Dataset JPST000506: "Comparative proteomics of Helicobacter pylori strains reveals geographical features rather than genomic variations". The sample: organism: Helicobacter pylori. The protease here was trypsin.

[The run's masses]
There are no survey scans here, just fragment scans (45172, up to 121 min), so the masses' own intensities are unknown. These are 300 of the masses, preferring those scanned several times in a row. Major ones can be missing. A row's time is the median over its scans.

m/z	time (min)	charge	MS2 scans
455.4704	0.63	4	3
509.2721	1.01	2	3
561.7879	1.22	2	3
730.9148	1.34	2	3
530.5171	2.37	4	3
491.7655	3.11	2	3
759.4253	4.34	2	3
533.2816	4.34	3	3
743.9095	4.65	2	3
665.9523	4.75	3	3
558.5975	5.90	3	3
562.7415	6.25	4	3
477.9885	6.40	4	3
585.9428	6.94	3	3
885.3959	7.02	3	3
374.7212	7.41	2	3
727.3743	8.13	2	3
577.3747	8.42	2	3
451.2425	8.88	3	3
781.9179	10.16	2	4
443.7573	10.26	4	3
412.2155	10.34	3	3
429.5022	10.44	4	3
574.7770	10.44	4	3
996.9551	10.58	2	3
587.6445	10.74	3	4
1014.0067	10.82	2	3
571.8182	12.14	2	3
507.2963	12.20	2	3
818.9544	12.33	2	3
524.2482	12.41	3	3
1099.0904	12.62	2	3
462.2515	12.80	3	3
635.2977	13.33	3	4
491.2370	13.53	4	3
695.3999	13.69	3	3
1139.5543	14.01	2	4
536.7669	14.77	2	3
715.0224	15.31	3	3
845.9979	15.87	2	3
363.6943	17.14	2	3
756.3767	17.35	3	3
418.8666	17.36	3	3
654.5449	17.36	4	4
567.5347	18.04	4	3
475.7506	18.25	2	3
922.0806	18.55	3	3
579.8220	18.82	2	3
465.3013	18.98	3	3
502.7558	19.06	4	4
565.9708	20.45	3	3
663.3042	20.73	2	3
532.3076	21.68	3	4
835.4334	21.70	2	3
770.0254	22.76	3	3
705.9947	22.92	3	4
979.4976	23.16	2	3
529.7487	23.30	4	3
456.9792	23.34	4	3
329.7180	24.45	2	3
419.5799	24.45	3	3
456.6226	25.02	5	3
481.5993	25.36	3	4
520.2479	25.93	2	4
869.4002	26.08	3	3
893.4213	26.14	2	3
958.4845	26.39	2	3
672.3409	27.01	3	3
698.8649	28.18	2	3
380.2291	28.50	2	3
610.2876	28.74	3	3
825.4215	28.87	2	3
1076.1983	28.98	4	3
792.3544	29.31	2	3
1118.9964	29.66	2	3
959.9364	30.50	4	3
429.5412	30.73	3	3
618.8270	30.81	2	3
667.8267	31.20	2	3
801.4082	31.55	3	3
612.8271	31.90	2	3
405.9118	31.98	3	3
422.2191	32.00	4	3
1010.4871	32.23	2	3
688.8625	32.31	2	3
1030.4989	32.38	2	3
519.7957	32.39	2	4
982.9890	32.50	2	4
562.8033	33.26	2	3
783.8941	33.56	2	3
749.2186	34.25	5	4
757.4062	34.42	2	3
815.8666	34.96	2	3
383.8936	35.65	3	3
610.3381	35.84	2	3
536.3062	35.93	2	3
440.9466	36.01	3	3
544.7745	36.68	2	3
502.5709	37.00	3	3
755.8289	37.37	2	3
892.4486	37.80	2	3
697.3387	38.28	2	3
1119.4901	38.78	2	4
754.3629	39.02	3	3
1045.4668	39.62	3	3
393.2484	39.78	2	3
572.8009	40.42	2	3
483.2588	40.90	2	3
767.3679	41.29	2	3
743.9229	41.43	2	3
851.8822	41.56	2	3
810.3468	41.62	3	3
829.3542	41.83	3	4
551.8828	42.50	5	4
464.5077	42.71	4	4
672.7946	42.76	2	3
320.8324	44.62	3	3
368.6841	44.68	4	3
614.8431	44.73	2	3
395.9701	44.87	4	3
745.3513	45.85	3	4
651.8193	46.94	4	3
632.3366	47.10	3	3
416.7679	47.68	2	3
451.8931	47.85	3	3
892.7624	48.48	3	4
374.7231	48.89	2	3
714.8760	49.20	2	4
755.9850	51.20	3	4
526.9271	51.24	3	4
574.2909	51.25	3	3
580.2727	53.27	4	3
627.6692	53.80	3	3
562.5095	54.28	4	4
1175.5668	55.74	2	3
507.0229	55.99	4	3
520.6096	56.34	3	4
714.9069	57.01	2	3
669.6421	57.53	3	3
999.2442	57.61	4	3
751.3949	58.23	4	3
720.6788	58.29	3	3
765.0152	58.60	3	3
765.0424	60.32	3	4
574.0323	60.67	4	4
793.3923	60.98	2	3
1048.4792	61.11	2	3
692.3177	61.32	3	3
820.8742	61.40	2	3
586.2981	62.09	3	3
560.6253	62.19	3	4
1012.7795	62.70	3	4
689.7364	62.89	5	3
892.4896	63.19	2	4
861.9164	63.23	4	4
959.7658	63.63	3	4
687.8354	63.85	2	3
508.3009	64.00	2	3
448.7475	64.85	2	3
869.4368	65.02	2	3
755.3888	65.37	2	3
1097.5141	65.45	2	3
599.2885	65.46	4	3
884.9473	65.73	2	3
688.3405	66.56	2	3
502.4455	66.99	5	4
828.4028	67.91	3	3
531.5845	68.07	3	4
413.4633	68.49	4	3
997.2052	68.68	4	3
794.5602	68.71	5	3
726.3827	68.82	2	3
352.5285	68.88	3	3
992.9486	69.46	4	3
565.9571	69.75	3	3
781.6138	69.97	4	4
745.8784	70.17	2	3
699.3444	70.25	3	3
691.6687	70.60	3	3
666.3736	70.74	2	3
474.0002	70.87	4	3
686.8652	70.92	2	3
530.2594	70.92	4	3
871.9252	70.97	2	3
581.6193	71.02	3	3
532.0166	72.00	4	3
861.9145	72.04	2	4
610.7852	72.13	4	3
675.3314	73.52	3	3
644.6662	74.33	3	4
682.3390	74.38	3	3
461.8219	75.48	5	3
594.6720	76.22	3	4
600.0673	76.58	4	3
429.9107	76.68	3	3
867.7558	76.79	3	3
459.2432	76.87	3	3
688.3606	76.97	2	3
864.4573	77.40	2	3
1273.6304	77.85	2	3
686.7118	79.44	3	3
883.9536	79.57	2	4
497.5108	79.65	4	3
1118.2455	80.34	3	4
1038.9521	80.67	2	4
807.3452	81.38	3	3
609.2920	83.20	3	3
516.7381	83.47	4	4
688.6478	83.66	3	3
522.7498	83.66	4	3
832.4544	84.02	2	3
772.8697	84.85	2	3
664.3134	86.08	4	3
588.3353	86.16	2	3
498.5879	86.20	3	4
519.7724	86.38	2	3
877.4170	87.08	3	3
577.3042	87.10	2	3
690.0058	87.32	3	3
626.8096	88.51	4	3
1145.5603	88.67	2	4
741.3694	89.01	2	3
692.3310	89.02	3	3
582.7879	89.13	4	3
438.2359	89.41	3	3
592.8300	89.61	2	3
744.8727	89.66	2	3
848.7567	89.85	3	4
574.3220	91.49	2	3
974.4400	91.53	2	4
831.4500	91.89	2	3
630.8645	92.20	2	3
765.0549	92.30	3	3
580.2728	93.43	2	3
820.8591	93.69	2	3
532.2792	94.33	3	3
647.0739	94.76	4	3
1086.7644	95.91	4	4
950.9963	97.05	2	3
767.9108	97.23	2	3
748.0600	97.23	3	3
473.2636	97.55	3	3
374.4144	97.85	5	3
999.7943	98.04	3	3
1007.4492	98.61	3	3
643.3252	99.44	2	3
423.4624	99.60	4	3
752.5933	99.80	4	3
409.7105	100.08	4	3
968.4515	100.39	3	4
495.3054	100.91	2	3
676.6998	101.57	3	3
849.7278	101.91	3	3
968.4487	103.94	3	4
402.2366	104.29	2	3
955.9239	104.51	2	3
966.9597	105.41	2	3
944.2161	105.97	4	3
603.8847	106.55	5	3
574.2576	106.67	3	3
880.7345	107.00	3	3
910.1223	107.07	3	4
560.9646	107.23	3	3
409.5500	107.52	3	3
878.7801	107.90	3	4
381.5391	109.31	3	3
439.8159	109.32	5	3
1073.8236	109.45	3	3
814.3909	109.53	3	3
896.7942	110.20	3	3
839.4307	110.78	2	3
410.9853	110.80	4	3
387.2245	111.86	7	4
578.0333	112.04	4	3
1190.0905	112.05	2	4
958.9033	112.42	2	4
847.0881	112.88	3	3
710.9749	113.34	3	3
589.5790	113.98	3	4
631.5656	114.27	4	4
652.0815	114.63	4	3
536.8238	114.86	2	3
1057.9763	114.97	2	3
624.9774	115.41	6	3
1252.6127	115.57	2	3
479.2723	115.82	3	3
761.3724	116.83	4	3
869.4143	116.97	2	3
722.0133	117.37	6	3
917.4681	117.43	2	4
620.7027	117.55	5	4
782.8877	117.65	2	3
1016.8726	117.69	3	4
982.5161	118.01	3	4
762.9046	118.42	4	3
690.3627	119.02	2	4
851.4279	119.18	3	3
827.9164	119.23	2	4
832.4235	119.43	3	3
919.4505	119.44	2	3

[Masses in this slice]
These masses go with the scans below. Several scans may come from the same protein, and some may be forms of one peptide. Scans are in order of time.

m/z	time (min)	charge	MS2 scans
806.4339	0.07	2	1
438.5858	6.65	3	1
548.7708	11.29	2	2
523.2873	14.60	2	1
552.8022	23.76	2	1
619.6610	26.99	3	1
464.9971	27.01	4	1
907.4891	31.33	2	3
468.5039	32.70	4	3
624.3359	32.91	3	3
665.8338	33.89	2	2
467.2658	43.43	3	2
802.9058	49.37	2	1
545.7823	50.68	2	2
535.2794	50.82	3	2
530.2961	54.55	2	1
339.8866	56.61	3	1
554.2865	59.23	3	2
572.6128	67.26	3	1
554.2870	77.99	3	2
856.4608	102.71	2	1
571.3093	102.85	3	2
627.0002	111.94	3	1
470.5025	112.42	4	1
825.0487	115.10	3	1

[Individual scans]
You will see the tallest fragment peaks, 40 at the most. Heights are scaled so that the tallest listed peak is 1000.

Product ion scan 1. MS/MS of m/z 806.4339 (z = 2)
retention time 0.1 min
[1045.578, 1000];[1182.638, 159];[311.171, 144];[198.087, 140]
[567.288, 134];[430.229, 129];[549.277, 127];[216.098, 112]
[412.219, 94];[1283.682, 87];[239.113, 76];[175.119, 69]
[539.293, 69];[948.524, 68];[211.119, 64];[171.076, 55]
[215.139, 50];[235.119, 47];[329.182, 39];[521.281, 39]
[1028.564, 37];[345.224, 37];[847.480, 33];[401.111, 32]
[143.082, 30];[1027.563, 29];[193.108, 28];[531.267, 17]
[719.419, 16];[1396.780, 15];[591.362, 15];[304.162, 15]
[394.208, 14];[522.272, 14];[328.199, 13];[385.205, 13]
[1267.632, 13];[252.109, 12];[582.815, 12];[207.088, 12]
Fragment assignments: {"175.119": "y1 +R", "345.224": "y3 +GL", "591.362": "y5 +FV", "719.419": "y6 +Q", "847.480": "y7 +Q", "948.524": "y8 +T", "1045.578": "y9 +P", "1182.638": "y10 +H", "1283.682": "y11 +T", "1396.780": "y12 +L", "216.098": "b2 +[+57.0215]-GT", "329.182": "b3 +L", "430.229": "b4 +T", "567.288": "b5 +H", "1267.632": "b11", "328.199": "y3-NH3", "1027.563": "y9-H2O", "582.815": "y10-H2O(2+)", "198.087": "b2-H2O", "311.171": "b3-H2O", "412.219": "b4-H2O", "549.277": "b5-H2O", "539.293": "a5", "211.119": "internal-TH-CO", "215.139": "internal-TL", "235.119": "internal-HP", "239.113": "internal-TH"}
Candidate sequences: {"[+57.0215]-GTLTHPTQQFVGLR": "70%"}
Protein: 2-oxoacid:ferredoxin oxidoreductase subunit alpha (HGK51_05280, A0ABD7CCW7), if the peptide is right

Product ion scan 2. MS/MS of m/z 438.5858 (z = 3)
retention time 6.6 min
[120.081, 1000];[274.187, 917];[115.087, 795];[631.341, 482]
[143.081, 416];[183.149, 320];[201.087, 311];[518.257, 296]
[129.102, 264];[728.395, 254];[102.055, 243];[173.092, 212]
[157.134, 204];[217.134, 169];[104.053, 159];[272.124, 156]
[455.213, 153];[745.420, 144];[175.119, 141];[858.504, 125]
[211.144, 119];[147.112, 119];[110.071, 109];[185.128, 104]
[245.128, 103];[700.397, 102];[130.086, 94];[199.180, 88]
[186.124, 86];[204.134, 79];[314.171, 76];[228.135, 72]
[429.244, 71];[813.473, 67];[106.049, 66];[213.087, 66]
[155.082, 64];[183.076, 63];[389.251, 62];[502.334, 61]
Fragment assignments: nothing assigned
Candidate sequences: no peptide assigned

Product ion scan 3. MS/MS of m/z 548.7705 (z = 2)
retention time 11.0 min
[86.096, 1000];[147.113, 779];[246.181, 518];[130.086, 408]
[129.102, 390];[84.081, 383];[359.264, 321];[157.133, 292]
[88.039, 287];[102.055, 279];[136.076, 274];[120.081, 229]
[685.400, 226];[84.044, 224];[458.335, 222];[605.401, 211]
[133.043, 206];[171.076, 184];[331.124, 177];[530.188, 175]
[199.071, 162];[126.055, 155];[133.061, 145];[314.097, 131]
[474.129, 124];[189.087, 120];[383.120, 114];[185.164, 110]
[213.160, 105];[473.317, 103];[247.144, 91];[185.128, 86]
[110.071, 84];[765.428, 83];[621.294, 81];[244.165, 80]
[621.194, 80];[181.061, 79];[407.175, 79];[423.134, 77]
Fragment assignments: {"147.113": "y1 +K", "246.181": "y2 +V", "359.264": "y3 +I", "458.335": "y4 +V", "605.401": "y5 +F", "765.428": "y6 +C[+57.0215]", "129.102": "y1-H2O", "130.086": "y1-NH3", "199.071": "b2-H2O", "314.097": "b3-H2O", "474.129": "b4-H2O", "621.194": "b5-H2O", "102.055": "a1", "189.087": "a2", "185.164": "internal-VI-CO", "213.160": "internal-VI", "247.144": "internal-FV", "407.175": "internal-C[+57.0215]FV", "423.134": "internal-DC[+57.0215]F", "84.044": "Imm-E-H2O", "84.081": "Imm-K-NH3", "86.096": "Imm-L/I", "88.039": "Imm-D", "120.081": "Imm-F", "133.043": "Imm-C(cam)"}
Candidate sequences: {"ESDC[+57.0215]FVIVK": "99%"}
Protein: Metalloendopeptidase like protein (NCTC13338_01021, A0A377IRH3)

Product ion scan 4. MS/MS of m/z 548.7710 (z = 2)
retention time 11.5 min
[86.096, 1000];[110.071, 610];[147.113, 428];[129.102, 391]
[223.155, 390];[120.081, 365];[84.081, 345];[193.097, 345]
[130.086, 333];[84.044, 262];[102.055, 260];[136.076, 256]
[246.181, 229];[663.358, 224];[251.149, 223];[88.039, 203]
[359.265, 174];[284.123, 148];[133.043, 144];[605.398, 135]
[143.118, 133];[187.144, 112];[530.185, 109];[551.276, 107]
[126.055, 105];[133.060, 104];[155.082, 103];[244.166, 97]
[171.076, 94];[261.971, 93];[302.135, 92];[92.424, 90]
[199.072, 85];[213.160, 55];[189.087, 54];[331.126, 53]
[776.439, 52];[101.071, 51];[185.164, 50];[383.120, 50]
The same precursor as scan 3. The peaks in common include scan 3's y1, y2, y3 and y5.
Fragment assignments: {"147.113": "y1 +K", "246.181": "y2 +V", "359.265": "y3 +I", "605.398": "y5 +FV", "129.102": "y1-H2O", "130.086": "y1-NH3", "199.072": "b2-H2O", "102.055": "a1", "189.087": "a2", "84.044": "Imm-E-H2O", "84.081": "Imm-K-NH3", "86.096": "Imm-L/I", "88.039": "Imm-D", "120.081": "Imm-F", "133.043": "Imm-C(cam)"}
Candidate sequences: {"ESDC[+57.0215]FVIVK": "98%"}
Protein: Metalloendopeptidase like protein (NCTC13338_01021, A0A377IRH3)

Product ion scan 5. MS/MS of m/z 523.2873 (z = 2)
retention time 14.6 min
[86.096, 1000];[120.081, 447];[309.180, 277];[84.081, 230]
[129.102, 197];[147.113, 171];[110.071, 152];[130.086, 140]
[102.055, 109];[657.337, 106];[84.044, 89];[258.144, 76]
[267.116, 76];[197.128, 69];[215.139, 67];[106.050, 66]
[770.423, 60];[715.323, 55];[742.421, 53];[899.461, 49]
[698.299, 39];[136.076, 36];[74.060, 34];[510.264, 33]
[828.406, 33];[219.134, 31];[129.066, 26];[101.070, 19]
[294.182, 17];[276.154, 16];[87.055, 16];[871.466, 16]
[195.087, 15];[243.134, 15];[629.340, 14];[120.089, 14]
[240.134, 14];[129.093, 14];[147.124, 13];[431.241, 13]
Fragment assignments: {"147.113": "y1 +K", "276.154": "y2 +E", "510.264": "b4", "657.337": "b5 +F", "770.423": "b6 +L", "899.461": "b7 +E", "129.102": "y1-H2O", "130.086": "y1-NH3", "258.144": "y2-H2O", "84.044": "a1", "629.340": "a5", "742.421": "a6", "871.466": "a7", "215.139": "internal-EI-CO", "243.134": "internal-EI", "84.081": "Imm-K-NH3", "86.096": "Imm-L/I", "101.070": "Imm-Q", "102.055": "Imm-E", "120.081": "Imm-F"}
Candidate sequences: {"[-17.0265]-QREIFLEK": "70%"}
Protein: a variant or close relative of Metalloendopeptidase like protein (NCTC13338_01021, A0A377IRH3), if the peptide is right

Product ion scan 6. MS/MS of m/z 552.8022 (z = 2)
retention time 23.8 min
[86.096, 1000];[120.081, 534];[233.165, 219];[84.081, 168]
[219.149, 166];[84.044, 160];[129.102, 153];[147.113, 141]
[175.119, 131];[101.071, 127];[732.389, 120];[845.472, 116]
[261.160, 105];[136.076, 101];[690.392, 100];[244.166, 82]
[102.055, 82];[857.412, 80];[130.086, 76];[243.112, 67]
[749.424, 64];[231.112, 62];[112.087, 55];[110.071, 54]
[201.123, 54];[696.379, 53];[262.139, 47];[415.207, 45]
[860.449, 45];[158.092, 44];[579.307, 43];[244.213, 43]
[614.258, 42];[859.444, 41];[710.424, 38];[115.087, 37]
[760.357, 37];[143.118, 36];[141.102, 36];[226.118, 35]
Fragment assignments: {"175.119": "y1 +R", "690.392": "y6", "415.207": "b3 +[-17.0265]-QFR", "696.379": "b6 +PAI", "859.444": "b7 +Y", "158.092": "y1-NH3", "84.044": "a1", "231.112": "a2", "86.096": "Imm-L/I", "101.071": "Imm-Q", "112.087": "Imm-R-NH3", "120.081": "Imm-F", "136.076": "Imm-Y", "860.449": "b7 iso1"}
Candidate sequences: {"[-17.0265]-QFRPAIYAR": "99%"}
Protein: Metalloendopeptidase like protein (NCTC13338_01021, A0A377IRH3)

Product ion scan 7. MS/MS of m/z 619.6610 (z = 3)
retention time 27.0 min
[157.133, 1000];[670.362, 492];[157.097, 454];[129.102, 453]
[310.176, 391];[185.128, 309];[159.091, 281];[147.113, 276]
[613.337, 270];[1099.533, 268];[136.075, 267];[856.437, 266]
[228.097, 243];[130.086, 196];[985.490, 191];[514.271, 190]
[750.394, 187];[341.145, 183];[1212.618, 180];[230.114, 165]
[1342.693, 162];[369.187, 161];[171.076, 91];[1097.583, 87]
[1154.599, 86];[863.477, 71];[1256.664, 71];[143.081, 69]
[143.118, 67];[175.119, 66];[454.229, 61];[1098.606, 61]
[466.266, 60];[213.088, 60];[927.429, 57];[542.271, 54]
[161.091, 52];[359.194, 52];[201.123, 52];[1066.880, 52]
Fragment assignments: {"147.113": "y1 +K", "310.176": "y2 +Y", "466.266": "y4 +GV", "613.337": "y5 +F", "750.394": "y6 +H", "863.477": "y7 +L", "1097.583": "y9 +PH", "1342.693": "y12 +STG", "157.097": "b2 +VG", "130.086": "y1-NH3", "129.102": "a2", "359.194": "internal-STGL", "136.075": "Imm-Y"}
Candidate sequences: {"VGSTGLSTGPHLHFGVYK": "99%"}
Protein: Metalloendopeptidase like protein (NCTC13338_01021, A0A377IRH3)

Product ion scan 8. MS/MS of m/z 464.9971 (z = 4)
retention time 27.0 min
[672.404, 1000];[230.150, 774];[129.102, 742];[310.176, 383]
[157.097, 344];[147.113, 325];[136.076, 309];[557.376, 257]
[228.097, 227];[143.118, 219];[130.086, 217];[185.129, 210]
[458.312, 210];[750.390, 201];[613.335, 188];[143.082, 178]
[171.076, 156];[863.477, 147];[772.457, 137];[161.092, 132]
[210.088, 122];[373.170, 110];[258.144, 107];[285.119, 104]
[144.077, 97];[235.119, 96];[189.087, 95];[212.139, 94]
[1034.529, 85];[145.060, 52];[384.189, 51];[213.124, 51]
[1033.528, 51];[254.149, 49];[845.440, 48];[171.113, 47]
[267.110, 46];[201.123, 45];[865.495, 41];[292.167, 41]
The same neutral mass as scan 7, in a different charge state and at about the same time. The peaks in common include that scan's b2, y1, y2, y5, y6 and y7.
Fragment assignments: {"147.113": "y1 +K", "310.176": "y2 +Y", "613.335": "y5 +FGV", "750.390": "y6 +H", "863.477": "y7 +L", "157.097": "b2 +VG", "130.086": "y1-NH3", "292.167": "y2-H2O", "384.189": "b5-H2O", "129.102": "a2", "258.144": "internal-GLS", "136.076": "Imm-Y"}
Candidate sequences: {"VGSTGLSTGPHLHFGVYK": "90%"}
Protein: Metalloendopeptidase like protein (NCTC13338_01021, A0A377IRH3)

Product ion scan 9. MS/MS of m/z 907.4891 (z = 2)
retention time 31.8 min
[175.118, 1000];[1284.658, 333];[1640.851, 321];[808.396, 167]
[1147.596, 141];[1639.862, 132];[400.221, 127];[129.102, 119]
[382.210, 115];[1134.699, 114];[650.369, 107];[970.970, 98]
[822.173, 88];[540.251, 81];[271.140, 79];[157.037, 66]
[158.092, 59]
Fragment assignments: {"175.118": "y1 +R", "808.396": "y6", "400.221": "b5", "650.369": "b7 +IH", "1639.862": "b15", "158.092": "y1-NH3", "1147.596": "y9-NH3", "1284.658": "y10-NH3", "382.210": "b5-H2O"}
Candidate sequences: {"AGVATIHSLRPFPYER": "90%"}
Protein: 2-oxoacid:ferredoxin oxidoreductase subunit alpha (HGK51_05280, A0ABD7CCW7)

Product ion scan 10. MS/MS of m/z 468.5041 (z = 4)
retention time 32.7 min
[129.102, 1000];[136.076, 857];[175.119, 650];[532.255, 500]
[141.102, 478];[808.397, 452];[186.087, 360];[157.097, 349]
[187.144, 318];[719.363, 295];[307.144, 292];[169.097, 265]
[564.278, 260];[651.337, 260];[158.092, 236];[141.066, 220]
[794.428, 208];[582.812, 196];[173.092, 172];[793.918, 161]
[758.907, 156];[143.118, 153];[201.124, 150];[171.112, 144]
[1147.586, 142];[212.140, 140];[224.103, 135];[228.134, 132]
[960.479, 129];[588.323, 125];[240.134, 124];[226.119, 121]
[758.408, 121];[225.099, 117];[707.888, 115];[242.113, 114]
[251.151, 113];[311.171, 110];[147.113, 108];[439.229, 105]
Fragment assignments: {"175.119": "y1 +R", "564.278": "y4 +PYE", "808.397": "y6 +PF", "582.812": "y9(2+) +SLR", "651.337": "y10(2+) +H", "707.888": "y11(2+) +I", "758.408": "y12(2+) +T", "793.918": "y13(2+) +A", "186.087": "b2 +[+57.0215]-AG", "1147.586": "y9-NH3", "439.229": "b5-H2O", "158.092": "a2", "129.102": "internal-GV-CO", "143.118": "internal-VA-CO", "157.097": "internal-GV", "171.112": "internal-VA", "173.092": "internal-AT", "201.124": "internal-SL", "225.099": "internal-HS", "228.134": "internal-GVA", "251.151": "internal-IH", "136.076": "Imm-Y", "758.907": "y12(2+) iso1"}
Candidate sequences: {"[+57.0215]-AGVATIHSLRPFPYER": "70%"}
Protein: 2-oxoacid:ferredoxin oxidoreductase subunit alpha (HGK51_05280, A0ABD7CCW7), if the peptide is right

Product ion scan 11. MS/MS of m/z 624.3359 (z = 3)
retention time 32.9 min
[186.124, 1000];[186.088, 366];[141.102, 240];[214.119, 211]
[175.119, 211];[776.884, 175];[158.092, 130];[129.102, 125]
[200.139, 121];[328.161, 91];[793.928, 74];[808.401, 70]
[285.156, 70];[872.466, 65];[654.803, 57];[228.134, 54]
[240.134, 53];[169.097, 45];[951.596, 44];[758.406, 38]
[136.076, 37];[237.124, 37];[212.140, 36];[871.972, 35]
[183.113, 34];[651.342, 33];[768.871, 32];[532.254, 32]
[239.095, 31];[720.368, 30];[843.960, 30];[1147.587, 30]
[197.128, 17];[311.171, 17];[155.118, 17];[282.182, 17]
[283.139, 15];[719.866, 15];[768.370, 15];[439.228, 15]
Fragment assignments: {"175.119": "y1 +R", "808.401": "y6", "651.342": "y10(2+)", "758.406": "y12(2+) +TI", "793.928": "y13(2+) +A", "871.972": "y15(2+) +GV", "186.088": "b2 +[+57.0215]-AG", "285.156": "b3 +V", "1147.587": "y9-NH3", "439.228": "b5-H2O", "158.092": "a2", "228.134": "internal-GVA", "136.076": "Imm-Y"}
Candidate sequences: {"[+57.0215]-AGVATIHSLRPFPYER": "40%"}
Protein: 2-oxoacid:ferredoxin oxidoreductase subunit alpha (HGK51_05280, A0ABD7CCW7), if the peptide is right

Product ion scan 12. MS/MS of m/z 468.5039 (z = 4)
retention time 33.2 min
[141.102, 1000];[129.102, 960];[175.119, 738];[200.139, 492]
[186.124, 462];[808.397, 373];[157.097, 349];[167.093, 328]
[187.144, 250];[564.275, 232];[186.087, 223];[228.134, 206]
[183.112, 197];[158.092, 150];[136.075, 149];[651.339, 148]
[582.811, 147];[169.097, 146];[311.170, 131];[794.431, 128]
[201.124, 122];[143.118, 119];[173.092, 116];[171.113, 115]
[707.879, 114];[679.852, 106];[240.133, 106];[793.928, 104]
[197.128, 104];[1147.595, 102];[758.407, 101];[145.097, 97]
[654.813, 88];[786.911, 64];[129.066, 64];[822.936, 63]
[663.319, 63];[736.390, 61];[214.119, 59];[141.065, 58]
Fragment assignments: {"175.119": "y1 +R", "564.275": "y4 +PYE", "808.397": "y6 +PF", "582.811": "y9(2+) +SLR", "651.339": "y10(2+) +H", "707.879": "y11(2+) +I", "758.407": "y12(2+) +T", "793.928": "y13(2+) +A", "129.066": "b1 +[+57.0215]-A", "186.087": "b2 +G", "1147.595": "y9-NH3", "158.092": "a2", "228.134": "internal-GVA", "136.075": "Imm-Y", "794.431": "y13(2+) iso1"}
Candidate sequences: {"[+57.0215]-AGVATIHSLRPFPYER": "75%", "AGVATIH[+57.0215]SLRPFPYER": "10%"}
Protein: 2-oxoacid:ferredoxin oxidoreductase subunit alpha (HGK51_05280, A0ABD7CCW7), if the peptide is right

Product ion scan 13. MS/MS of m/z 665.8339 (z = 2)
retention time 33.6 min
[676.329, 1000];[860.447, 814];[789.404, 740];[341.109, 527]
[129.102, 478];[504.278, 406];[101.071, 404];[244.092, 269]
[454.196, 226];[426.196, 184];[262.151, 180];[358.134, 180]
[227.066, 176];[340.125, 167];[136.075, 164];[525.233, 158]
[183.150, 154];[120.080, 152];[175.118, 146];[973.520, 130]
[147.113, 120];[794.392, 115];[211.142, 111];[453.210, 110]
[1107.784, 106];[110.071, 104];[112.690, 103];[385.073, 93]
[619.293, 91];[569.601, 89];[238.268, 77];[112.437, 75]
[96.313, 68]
Fragment assignments: {"175.118": "y1 +R", "262.151": "y2 +S", "504.278": "y4 +LE", "619.293": "y5 +D", "676.329": "y6 +G", "789.404": "y7 +I", "860.447": "y8 +A", "973.520": "y9 +L", "244.092": "b2 +QD", "358.134": "b3 +N", "227.066": "b2-NH3", "340.125": "b3-H2O", "341.109": "b3-NH3", "453.210": "b4-H2O", "454.196": "b4-NH3", "525.233": "b5-NH3", "101.071": "a1"}
Candidate sequences: {"QDNLAIGDLESR": "99%"}
Protein: Laminin subunit alpha-2 (HPKE_12470, A0A7G1HNT9)

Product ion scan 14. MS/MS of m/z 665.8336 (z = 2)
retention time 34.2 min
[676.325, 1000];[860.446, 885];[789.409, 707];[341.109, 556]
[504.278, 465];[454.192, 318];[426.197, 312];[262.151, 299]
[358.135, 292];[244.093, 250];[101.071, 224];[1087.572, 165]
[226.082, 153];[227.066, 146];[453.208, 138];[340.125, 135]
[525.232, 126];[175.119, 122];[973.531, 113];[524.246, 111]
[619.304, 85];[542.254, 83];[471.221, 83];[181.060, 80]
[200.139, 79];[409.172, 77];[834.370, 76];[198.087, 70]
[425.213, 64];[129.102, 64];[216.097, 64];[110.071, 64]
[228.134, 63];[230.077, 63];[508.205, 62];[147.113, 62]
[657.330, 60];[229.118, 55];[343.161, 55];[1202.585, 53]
Same precursor as scan 13. Shared peaks include that scan's y1, y2, y4, y5, y6, y7, y8 and y9.
Fragment assignments: {"175.119": "y1 +R", "262.151": "y2 +S", "504.278": "y4 +LE", "619.304": "y5 +D", "676.325": "y6 +G", "789.409": "y7 +I", "860.446": "y8 +A", "973.531": "y9 +L", "1087.572": "y10 +N", "244.093": "b2 +QD", "358.135": "b3 +N", "471.221": "b4 +L", "542.254": "b5 +A", "226.082": "b2-H2O", "227.066": "b2-NH3", "340.125": "b3-H2O", "341.109": "b3-NH3", "453.208": "b4-H2O", "454.192": "b4-NH3", "524.246": "b5-H2O", "525.232": "b5-NH3", "101.071": "a1", "216.097": "a2", "200.139": "internal-NL-CO", "228.134": "internal-NL", "229.118": "internal-DL", "230.077": "internal-DN", "343.161": "internal-DNL"}
Candidate sequences: {"QDNLAIGDLESR": "99%"}
Protein: Laminin subunit alpha-2 (HPKE_12470, A0A7G1HNT9)

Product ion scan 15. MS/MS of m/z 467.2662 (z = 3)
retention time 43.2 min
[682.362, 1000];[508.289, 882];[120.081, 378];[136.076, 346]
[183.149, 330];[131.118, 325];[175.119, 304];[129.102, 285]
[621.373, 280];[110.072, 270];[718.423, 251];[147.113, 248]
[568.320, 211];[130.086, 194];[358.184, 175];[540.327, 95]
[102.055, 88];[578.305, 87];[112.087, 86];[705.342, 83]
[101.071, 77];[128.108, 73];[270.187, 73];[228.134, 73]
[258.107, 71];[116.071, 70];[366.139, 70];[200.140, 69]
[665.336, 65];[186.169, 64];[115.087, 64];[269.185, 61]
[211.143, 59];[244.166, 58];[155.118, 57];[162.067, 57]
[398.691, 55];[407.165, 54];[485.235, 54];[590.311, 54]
Fragment assignments: {"175.119": "y1 +R", "508.289": "y4 +GYI", "621.373": "y5 +L", "718.423": "y6 +P", "358.184": "b3 +NSR", "568.320": "b5 +PI", "682.362": "b6 +N", "665.336": "b6-NH3", "540.327": "a5", "183.149": "internal-PI-CO", "200.140": "internal-IN-CO", "211.143": "internal-PI", "228.134": "internal-IN", "112.087": "Imm-R-NH3", "136.076": "Imm-Y"}
Candidate sequences: {"NSRPINPLGYIR": "99%"}
Protein: Metalloendopeptidase like protein (NCTC13338_01021, A0A377IRH3)

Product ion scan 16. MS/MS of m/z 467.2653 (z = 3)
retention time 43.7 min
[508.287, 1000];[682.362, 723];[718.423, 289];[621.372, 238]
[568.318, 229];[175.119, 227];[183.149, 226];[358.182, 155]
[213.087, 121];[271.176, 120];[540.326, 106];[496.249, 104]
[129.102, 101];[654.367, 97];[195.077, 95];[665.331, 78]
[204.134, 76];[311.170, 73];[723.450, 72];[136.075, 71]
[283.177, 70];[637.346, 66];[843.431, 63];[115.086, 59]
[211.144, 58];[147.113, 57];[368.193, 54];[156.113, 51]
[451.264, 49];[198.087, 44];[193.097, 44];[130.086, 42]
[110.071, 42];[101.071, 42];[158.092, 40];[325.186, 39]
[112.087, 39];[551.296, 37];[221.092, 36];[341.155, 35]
The same precursor as scan 15. Recurring here: that scan's b3, b5, b6, y1, y4, y5 and y6.
Fragment assignments: {"175.119": "y1 +R", "451.264": "y3 +YI", "508.287": "y4 +G", "621.372": "y5 +L", "718.423": "y6 +P", "358.182": "b3 +NSR", "568.318": "b5 +PI", "682.362": "b6 +N", "158.092": "y1-NH3", "271.176": "y2-NH3", "341.155": "b3-NH3", "551.296": "b5-NH3", "665.331": "b6-NH3", "540.326": "a5", "654.367": "a6", "183.149": "internal-PI-CO", "193.097": "internal-GY-CO", "211.144": "internal-PI", "221.092": "internal-GY", "325.186": "internal-PIN", "112.087": "Imm-R-NH3", "136.075": "Imm-Y"}
Candidate sequences: {"NSRPINPLGYIR": "99%"}
Protein: Metalloendopeptidase like protein (NCTC13338_01021, A0A377IRH3)

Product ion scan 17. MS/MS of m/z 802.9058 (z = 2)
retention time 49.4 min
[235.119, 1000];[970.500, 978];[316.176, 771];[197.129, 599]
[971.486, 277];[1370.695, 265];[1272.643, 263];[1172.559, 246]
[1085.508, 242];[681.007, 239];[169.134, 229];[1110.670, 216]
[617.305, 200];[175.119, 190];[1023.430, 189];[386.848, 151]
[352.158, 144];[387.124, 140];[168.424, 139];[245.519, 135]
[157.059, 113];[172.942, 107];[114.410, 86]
Fragment assignments: {"175.119": "y1 +R", "970.500": "y8", "1172.559": "y10 +SN[+0.9840]", "1370.695": "y12 +VV", "235.119": "b2 +HP", "316.176": "b3-H2O", "617.305": "b6-H2O", "169.134": "internal-PV-CO", "197.129": "internal-PV"}
Candidate sequences: {"HPVVSN[+0.9840]YIYGLGER": "90%"}
Protein: 2-oxoacid:ferredoxin oxidoreductase subunit alpha (HGK51_05280, A0ABD7CCW7)

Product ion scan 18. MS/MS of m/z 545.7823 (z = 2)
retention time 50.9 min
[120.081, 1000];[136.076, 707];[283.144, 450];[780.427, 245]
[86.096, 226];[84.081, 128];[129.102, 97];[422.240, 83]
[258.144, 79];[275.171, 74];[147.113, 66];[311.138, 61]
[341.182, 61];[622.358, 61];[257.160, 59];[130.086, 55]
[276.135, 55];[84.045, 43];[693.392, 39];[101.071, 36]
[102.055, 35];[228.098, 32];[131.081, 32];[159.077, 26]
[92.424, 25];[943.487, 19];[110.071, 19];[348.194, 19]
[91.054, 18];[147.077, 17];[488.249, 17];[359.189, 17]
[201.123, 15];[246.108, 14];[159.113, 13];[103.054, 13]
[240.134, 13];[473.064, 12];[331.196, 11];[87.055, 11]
Fragment assignments: {"147.113": "y1 +K", "275.171": "y2 +Q", "422.240": "y3 +F", "622.358": "y5 +SL", "693.392": "y6 +A", "780.427": "y7 +S", "943.487": "y8 +Y", "311.138": "b2 +FY", "129.102": "y1-H2O", "130.086": "y1-NH3", "257.160": "y2-H2O", "258.144": "y2-NH3", "283.144": "a2", "131.081": "internal-SA-CO", "159.077": "internal-SA", "201.123": "internal-SL", "228.098": "internal-SAS-H2O", "246.108": "internal-SAS", "276.135": "internal-FQ", "348.194": "internal-SLF", "359.189": "internal-SASL", "84.045": "Imm-Q-NH3", "84.081": "Imm-K-NH3", "86.096": "Imm-L/I", "101.071": "Imm-Q", "120.081": "Imm-F", "136.076": "Imm-Y"}
Candidate sequences: {"FYSASLFQK": "99%"}
Protein: Nicotinate phosphoribosyltransferase (BIZ48_04170, A0A1Q9J9U5)

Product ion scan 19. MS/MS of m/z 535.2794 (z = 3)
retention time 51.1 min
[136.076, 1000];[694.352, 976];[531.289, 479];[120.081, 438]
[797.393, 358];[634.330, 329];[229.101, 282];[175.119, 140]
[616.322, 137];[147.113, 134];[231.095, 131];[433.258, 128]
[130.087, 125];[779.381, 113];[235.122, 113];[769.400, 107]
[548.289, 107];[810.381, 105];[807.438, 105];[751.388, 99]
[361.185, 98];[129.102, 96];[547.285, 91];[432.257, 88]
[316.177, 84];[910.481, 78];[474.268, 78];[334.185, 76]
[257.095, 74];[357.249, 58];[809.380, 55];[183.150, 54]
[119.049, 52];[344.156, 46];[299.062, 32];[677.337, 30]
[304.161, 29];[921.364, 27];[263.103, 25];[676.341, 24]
Fragment assignments: {"175.119": "y1 +R", "304.161": "y2 +E", "361.185": "y3 +G", "474.268": "y4 +L", "531.289": "y5 +G", "694.352": "y6 +Y", "807.438": "y7 +I", "235.122": "b2 +HP", "334.185": "b3 +V", "433.258": "b4 +V", "634.330": "b6 +SN", "797.393": "b7 +Y", "910.481": "b8 +I", "344.156": "y3-NH3", "676.341": "y6-H2O", "677.337": "y6-NH3", "316.177": "b3-H2O", "616.322": "b6-H2O", "779.381": "b7-H2O", "769.400": "a7", "136.076": "Imm-Y"}
Candidate sequences: {"HPVVSNYIYGLGER": "99%"}
Protein: 2-oxoacid:ferredoxin oxidoreductase subunit alpha (HGK51_05280, A0ABD7CCW7)

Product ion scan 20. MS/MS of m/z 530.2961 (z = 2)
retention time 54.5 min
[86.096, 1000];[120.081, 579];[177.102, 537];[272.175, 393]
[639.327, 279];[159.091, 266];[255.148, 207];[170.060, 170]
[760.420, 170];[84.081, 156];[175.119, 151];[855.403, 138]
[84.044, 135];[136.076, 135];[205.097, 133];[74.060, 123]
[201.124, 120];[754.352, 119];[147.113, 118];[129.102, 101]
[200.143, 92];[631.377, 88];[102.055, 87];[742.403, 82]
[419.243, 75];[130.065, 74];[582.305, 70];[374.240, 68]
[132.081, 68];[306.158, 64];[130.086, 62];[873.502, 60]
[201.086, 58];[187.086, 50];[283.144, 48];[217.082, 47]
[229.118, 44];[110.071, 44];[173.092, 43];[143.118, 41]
Fragment assignments: {"147.113": "y1 +K", "374.240": "y3 +NL", "631.377": "y6 +GSL", "760.420": "y7 +E", "873.502": "y8 +I", "129.102": "y1-H2O", "130.086": "y1-NH3", "742.403": "y7-H2O", "272.175": "a2", "84.044": "Imm-E-H2O", "84.081": "Imm-K-NH3", "86.096": "Imm-L/I", "102.055": "Imm-E", "159.091": "Imm-W"}
Candidate sequences: {"WIEGSLNLK": "95%"}
Protein: Lipoprotein (C2R72_01460, A0A2T6VU50)
Another precursor seems to contribute: GFTDGYLMR (2+, m/z 530.25): y1 175.119, b2 205.097, y2 306.158, y3 419.243, y4 582.305, y5 639.327, y6 754.352, y7 855.403

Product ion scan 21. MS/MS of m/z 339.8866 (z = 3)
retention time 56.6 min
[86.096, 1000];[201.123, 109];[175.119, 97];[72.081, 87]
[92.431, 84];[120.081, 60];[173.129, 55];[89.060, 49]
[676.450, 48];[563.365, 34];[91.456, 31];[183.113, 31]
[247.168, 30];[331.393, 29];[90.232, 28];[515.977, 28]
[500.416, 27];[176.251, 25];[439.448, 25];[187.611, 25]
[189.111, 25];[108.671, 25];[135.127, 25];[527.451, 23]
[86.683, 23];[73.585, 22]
Fragment assignments: {"175.119": "y1 +R", "563.365": "y4 +FLK", "676.450": "y5 +L", "72.081": "Imm-V", "86.096": "Imm-L/I", "120.081": "Imm-F"}
Candidate sequences: {"IEVLFLKR": "35%"}
Protein: a variant or close relative of Metalloendopeptidase like protein (NCTC13338_01021, A0A377IRH3), if the peptide is right

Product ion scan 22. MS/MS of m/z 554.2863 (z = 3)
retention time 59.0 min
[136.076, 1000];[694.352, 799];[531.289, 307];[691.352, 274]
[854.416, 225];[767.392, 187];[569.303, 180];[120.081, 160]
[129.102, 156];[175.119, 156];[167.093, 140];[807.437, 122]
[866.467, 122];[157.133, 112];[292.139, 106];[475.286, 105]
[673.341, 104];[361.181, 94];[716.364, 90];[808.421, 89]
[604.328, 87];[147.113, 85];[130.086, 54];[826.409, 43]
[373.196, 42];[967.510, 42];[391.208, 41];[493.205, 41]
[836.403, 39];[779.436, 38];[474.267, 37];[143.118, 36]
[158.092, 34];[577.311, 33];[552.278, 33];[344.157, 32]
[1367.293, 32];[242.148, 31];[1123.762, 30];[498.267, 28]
Fragment assignments: {"175.119": "y1 +R", "361.181": "y3 +GE", "474.267": "y4 +L", "531.289": "y5 +G", "694.352": "y6 +Y", "807.437": "y7 +I", "292.139": "b2 +[+57.0215]-HP", "391.208": "b3 +V", "577.311": "b5 +VS", "691.352": "b6 +N", "854.416": "b7 +Y", "158.092": "y1-NH3", "344.157": "y3-NH3", "373.196": "b3-H2O", "673.341": "b6-H2O", "836.403": "b7-H2O", "167.093": "a1", "136.076": "Imm-Y"}
Candidate sequences: {"[+57.0215]-HPVVSNYIYGLGER": "40%", "H[+57.0215]PVVSNYIYGLGER": "35%"}
Protein: 2-oxoacid:ferredoxin oxidoreductase subunit alpha (HGK51_05280, A0ABD7CCW7), if the peptide is right

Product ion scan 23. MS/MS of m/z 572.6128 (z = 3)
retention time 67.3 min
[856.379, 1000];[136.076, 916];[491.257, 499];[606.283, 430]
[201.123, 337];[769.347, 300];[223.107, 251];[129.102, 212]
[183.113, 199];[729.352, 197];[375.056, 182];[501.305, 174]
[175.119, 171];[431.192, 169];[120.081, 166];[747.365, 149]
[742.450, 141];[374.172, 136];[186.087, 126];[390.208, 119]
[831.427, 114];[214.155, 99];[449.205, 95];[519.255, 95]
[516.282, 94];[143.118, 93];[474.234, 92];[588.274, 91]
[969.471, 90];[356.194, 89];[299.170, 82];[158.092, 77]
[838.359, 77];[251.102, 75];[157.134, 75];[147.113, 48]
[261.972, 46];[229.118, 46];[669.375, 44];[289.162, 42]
Fragment assignments: {"175.119": "y1 +R", "289.162": "y2 +N", "390.208": "y3 +T", "491.257": "y4 +T", "606.283": "y5 +D", "769.347": "y6 +Y", "856.379": "y7 +S", "969.471": "y8 +I", "229.118": "b2 +EV", "449.205": "b4 +YG", "747.365": "b7 +INA", "158.092": "y1-NH3", "474.234": "y4-NH3", "588.274": "y5-H2O", "838.359": "y7-H2O", "374.172": "b3-H2O", "431.192": "b4-H2O", "729.352": "b7-H2O", "201.123": "a2", "186.087": "internal-NA", "223.107": "internal-SY-CO", "251.102": "internal-SY", "299.170": "internal-INA", "356.194": "internal-GINA", "136.076": "Imm-Y"}
Candidate sequences: {"EVYGINAISYDTTNR": "99%"}
Protein: Nicotinate phosphoribosyltransferase (BIZ48_04170, A0A1Q9J9U5)

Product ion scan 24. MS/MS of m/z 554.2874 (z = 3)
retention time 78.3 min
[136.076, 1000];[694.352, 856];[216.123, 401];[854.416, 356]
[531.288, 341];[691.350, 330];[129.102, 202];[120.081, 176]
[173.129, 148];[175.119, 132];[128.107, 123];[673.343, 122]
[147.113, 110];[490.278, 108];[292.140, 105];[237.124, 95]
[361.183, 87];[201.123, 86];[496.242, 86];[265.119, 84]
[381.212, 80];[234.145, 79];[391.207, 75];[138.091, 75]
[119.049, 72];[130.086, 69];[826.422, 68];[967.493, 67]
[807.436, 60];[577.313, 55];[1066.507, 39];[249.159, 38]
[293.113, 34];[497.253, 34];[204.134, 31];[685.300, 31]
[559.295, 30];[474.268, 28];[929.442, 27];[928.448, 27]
Compared with scan 19, the neutral mass is about 57.02 Da heavier. Shared peaks include that scan's y1, y3, y4, y5, y6 and y7. Shifted by that mass: scan 19's b2 to 292.140, b3 to 391.207, b4 to 490.278, b6 to 691.350, b7 to 854.416.
Fragment assignments: {"175.119": "y1 +R", "361.183": "y3 +GE", "474.268": "y4 +L", "531.288": "y5 +G", "694.352": "y6 +Y", "807.436": "y7 +I", "292.140": "b2 +[+57.0215]-HP", "391.207": "b3 +V", "490.278": "b4 +V", "577.313": "b5 +S", "691.350": "b6 +N", "854.416": "b7 +Y", "967.493": "b8 +I", "559.295": "b5-H2O", "673.343": "b6-H2O", "826.422": "a7", "136.076": "Imm-Y"}
Candidate sequences: {"[+57.0215]-HPVVSNYIYGLGER": "50%", "H[+57.0215]PVVSNYIYGLGER": "25%"}
Protein: 2-oxoacid:ferredoxin oxidoreductase subunit alpha (HGK51_05280, A0ABD7CCW7), if the peptide is right

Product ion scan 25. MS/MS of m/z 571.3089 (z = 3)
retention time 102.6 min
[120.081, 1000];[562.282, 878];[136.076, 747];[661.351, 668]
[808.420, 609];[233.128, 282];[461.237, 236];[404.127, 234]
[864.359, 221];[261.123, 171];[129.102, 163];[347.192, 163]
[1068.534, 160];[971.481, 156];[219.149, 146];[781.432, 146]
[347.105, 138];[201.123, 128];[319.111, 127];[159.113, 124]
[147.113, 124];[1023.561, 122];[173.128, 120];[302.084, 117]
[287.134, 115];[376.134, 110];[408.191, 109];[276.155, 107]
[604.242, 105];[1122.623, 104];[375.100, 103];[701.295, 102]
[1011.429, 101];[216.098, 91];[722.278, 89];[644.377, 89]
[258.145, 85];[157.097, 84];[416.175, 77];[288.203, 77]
Fragment assignments: {"288.203": "y2 +LR", "644.377": "y5 +LNE", "781.432": "y6 +H", "1023.561": "y8 +EI", "1122.623": "y9 +V", "157.097": "b2 +VG", "1068.534": "b10", "129.102": "a2", "136.076": "Imm-Y"}
Candidate sequences: {"VGYGNVVEIHLNELR": "90%"}
Protein: a variant or close relative of Metalloendopeptidase like protein (NCTC13338_01021, A0A377IRH3)

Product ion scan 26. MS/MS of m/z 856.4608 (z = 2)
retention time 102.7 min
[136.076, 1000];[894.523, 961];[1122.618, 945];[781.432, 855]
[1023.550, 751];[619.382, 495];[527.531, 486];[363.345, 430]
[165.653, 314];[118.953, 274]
The same neutral mass as scan 25, in a different charge state and at about the same time. The peaks in common include that scan's y6, y8 and y9.
Fragment assignments: {"781.432": "y6", "894.523": "y7 +I", "1023.550": "y8 +E", "1122.618": "y9 +V", "136.076": "Imm-Y"}
Candidate sequences: {"VGYGNVVEIHLNELR": "90%"}
Protein: a variant or close relative of Metalloendopeptidase like protein (NCTC13338_01021, A0A377IRH3)

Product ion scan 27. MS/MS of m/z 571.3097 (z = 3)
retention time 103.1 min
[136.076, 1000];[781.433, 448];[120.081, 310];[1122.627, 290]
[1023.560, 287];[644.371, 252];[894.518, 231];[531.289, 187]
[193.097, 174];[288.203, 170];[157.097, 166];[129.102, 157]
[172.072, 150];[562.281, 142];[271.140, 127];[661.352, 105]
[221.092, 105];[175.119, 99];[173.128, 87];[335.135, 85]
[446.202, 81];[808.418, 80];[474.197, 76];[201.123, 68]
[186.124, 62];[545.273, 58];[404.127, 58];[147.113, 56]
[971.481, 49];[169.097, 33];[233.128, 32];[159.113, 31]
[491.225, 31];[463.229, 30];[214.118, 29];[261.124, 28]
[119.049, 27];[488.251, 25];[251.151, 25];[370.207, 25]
The same neutral mass as scan 26, at another charge and at about the same time. The peaks in common include scan 26's y6, y7, y8 and y9.
Fragment assignments: {"175.119": "y1 +R", "288.203": "y2 +L", "531.289": "y4 +NE", "644.371": "y5 +L", "781.433": "y6 +H", "894.518": "y7 +I", "1023.560": "y8 +E", "1122.627": "y9 +V", "157.097": "b2 +VG", "491.225": "b5 +YGN", "474.197": "b5-NH3", "129.102": "a2", "463.229": "a5", "172.072": "internal-GN", "186.124": "internal-NV-CO", "193.097": "internal-GY-CO", "214.118": "internal-NV", "221.092": "internal-GY", "251.151": "internal-IH", "271.140": "internal-GNV", "335.135": "internal-YGN", "370.207": "internal-GNVV", "136.076": "Imm-Y"}
Candidate sequences: {"VGYGNVVEIHLNELR": "99%"}
Protein: a variant or close relative of Metalloendopeptidase like protein (NCTC13338_01021, A0A377IRH3)

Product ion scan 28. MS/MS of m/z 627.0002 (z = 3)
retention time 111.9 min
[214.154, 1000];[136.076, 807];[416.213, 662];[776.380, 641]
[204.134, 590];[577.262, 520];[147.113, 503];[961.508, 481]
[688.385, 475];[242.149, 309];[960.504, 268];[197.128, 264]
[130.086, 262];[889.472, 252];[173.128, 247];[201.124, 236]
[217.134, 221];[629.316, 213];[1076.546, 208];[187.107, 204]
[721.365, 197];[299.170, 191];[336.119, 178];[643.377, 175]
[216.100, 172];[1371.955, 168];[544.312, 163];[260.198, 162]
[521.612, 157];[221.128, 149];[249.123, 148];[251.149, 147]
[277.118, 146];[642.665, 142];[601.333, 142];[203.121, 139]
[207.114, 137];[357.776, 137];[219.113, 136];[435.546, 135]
Fragment assignments: {"147.113": "y1 +K", "204.134": "y2 +G", "416.213": "y4 +PD", "544.312": "y5 +K", "643.377": "y6 +V", "629.316": "b5", "776.380": "b6 +F", "889.472": "b7 +L", "960.504": "b8 +A", "130.086": "y1-NH3", "187.107": "y2-NH3"}
Candidate sequences: {"NNRPFFLAFEVKPDGK": "99%"}
Protein: Lipoprotein (C2R72_01460, A0A2T6VU50)

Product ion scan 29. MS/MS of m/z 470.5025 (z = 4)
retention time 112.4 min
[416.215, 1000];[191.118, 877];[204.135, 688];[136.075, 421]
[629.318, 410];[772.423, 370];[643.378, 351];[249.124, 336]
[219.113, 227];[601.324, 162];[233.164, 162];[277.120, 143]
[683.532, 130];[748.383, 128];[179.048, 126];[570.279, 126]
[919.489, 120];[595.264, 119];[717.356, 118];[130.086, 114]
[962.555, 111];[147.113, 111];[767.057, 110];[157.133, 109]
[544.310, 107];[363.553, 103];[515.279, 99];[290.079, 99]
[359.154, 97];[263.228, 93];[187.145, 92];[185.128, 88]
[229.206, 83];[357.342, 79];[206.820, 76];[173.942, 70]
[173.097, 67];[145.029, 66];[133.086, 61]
Same neutral mass as scan 28, in a different charge state and at about the same time. The peaks in common include that scan's b5, y1, y2, y4, y5 and y6.
Fragment assignments: {"147.113": "y1 +K", "204.135": "y2 +G", "416.215": "y4 +PD", "544.310": "y5 +K", "643.378": "y6 +V", "772.423": "y7 +E", "919.489": "y8 +F", "629.318": "b5", "130.086": "y1-NH3", "601.324": "a5", "157.133": "internal-LA-CO", "185.128": "internal-LA", "191.118": "internal-AF-CO", "219.113": "internal-AF", "249.124": "internal-FE-CO", "277.120": "internal-FE"}
Candidate sequences: {"NNRPFFLAFEVKPDGK": "99%"}
Protein: Lipoprotein (C2R72_01460, A0A2T6VU50)

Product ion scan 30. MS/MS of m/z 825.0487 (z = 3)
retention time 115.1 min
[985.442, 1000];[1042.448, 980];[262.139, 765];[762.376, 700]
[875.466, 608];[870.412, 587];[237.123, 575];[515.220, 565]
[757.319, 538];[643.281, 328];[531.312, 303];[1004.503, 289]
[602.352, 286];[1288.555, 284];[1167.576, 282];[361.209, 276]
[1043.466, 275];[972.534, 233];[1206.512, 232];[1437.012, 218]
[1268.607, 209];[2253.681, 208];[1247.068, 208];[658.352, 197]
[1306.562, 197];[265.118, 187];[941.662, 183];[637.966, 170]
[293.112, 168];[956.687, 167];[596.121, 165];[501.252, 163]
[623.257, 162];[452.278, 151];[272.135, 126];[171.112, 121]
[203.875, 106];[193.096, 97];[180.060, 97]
Fragment assignments: {"262.139": "y2 +DK", "361.209": "y3 +V", "531.312": "y5 +GL", "602.352": "y6 +A", "762.376": "y7 +C[+57.0215]", "875.466": "y8 +L", "1004.503": "y9 +E", "1167.576": "y10 +Y", "1268.607": "y11 +T", "272.135": "b2 +RD", "515.220": "b4 +QD", "643.281": "b5 +Q", "757.319": "b6 +N", "870.412": "b7 +I", "985.442": "b8 +D", "1042.448": "b9 +G", "1306.562": "b11 +YT", "1288.555": "b11-H2O", "171.112": "internal-GL", "237.123": "internal-YT-CO", "265.118": "internal-YT", "293.112": "internal-YE"}
Candidate sequences: {"RDQDQNIDGYTYELC[+57.0215]AGLVDK": "99%"}
Protein: Metalloendopeptidase like protein (NCTC13338_01021, A0A377IRH3)

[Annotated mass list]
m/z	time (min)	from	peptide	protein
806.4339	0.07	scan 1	[+57.0215]-GTLTHPTQQFVGLR (uncertain)	2-oxoacid:ferredoxin oxidoreductase subunit alpha (A0ABD7CCW7), if the peptide is right
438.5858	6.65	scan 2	unlabelled	-
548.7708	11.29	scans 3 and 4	ESDC[+57.0215]FVIVK	Metalloendopeptidase like protein (A0A377IRH3)
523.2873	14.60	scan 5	[-17.0265]-QREIFLEK (uncertain)	a variant or close relative of Metalloendopeptidase like protein (A0A377IRH3), if the peptide is right
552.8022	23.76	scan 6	[-17.0265]-QFRPAIYAR	Metalloendopeptidase like protein (A0A377IRH3)
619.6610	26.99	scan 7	VGSTGLSTGPHLHFGVYK	Metalloendopeptidase like protein (A0A377IRH3)
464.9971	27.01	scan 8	VGSTGLSTGPHLHFGVYK	Metalloendopeptidase like protein (A0A377IRH3)
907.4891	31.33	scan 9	AGVATIHSLRPFPYER	2-oxoacid:ferredoxin oxidoreductase subunit alpha (A0ABD7CCW7)
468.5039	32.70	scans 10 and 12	[+57.0215]-AGVATIHSLRPFPYER (uncertain)	2-oxoacid:ferredoxin oxidoreductase subunit alpha (A0ABD7CCW7), if the peptide is right
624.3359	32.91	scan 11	[+57.0215]-AGVATIHSLRPFPYER (only a guess)	2-oxoacid:ferredoxin oxidoreductase subunit alpha (A0ABD7CCW7), if the peptide is right
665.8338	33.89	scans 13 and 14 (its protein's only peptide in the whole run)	QDNLAIGDLESR	Laminin subunit alpha-2 (A0A7G1HNT9) (rests on one peptide)
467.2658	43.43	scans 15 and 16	NSRPINPLGYIR	Metalloendopeptidase like protein (A0A377IRH3)
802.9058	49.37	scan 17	HPVVSN[+0.9840]YIYGLGER	2-oxoacid:ferredoxin oxidoreductase subunit alpha (A0ABD7CCW7)
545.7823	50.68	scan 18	FYSASLFQK	Nicotinate phosphoribosyltransferase (A0A1Q9J9U5)
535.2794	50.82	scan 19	HPVVSNYIYGLGER	2-oxoacid:ferredoxin oxidoreductase subunit alpha (A0ABD7CCW7)
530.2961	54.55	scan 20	WIEGSLNLK	Lipoprotein (A0A2T6VU50)
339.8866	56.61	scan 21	IEVLFLKR (only a guess)	a variant or close relative of Metalloendopeptidase like protein (A0A377IRH3), if the peptide is right
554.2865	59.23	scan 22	[+57.0215]-HPVVSNYIYGLGER (only a guess)	2-oxoacid:ferredoxin oxidoreductase subunit alpha (A0ABD7CCW7), if the peptide is right
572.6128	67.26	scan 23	EVYGINAISYDTTNR	Nicotinate phosphoribosyltransferase (A0A1Q9J9U5)
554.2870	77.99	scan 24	[+57.0215]-HPVVSNYIYGLGER (uncertain)	2-oxoacid:ferredoxin oxidoreductase subunit alpha (A0ABD7CCW7), if the peptide is right
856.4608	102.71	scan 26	VGYGNVVEIHLNELR	a variant or close relative of Metalloendopeptidase like protein (A0A377IRH3)
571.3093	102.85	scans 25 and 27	VGYGNVVEIHLNELR	a variant or close relative of Metalloendopeptidase like protein (A0A377IRH3)
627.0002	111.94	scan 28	NNRPFFLAFEVKPDGK	Lipoprotein (A0A2T6VU50)
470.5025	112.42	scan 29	NNRPFFLAFEVKPDGK	Lipoprotein (A0A2T6VU50)
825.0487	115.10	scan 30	RDQDQNIDGYTYELC[+57.0215]AGLVDK	Metalloendopeptidase like protein (A0A377IRH3)

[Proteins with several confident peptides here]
- Scans 3, 4, 6, 7, 8, 15, 16, 25, 26, 27 and 30: 6 peptides of Metalloendopeptidase like protein (NCTC13338_01021, A0A377IRH3) or of its close relatives. Scans 5 and 21 may belong here too.
- Scans 9, 17 and 19: 2 peptides of 2-oxoacid:ferredoxin oxidoreductase subunit alpha (HGK51_05280, A0ABD7CCW7). These scans cover residues 296-311 and 353-366 of its 407 residues. Scans 1, 10, 11, 12, 22 and 24 may belong here too.
- Scans 18 and 23: 2 peptides of Nicotinate phosphoribosyltransferase (BIZ48_04170, A0A1Q9J9U5). These scans cover residues 51-65 and 113-121 of its 153 residues.
- Scans 20, 28 and 29: 2 peptides of Lipoprotein (C2R72_01460, A0A2T6VU50). These scans cover residues 135-150 and 184-192 of its 208 residues.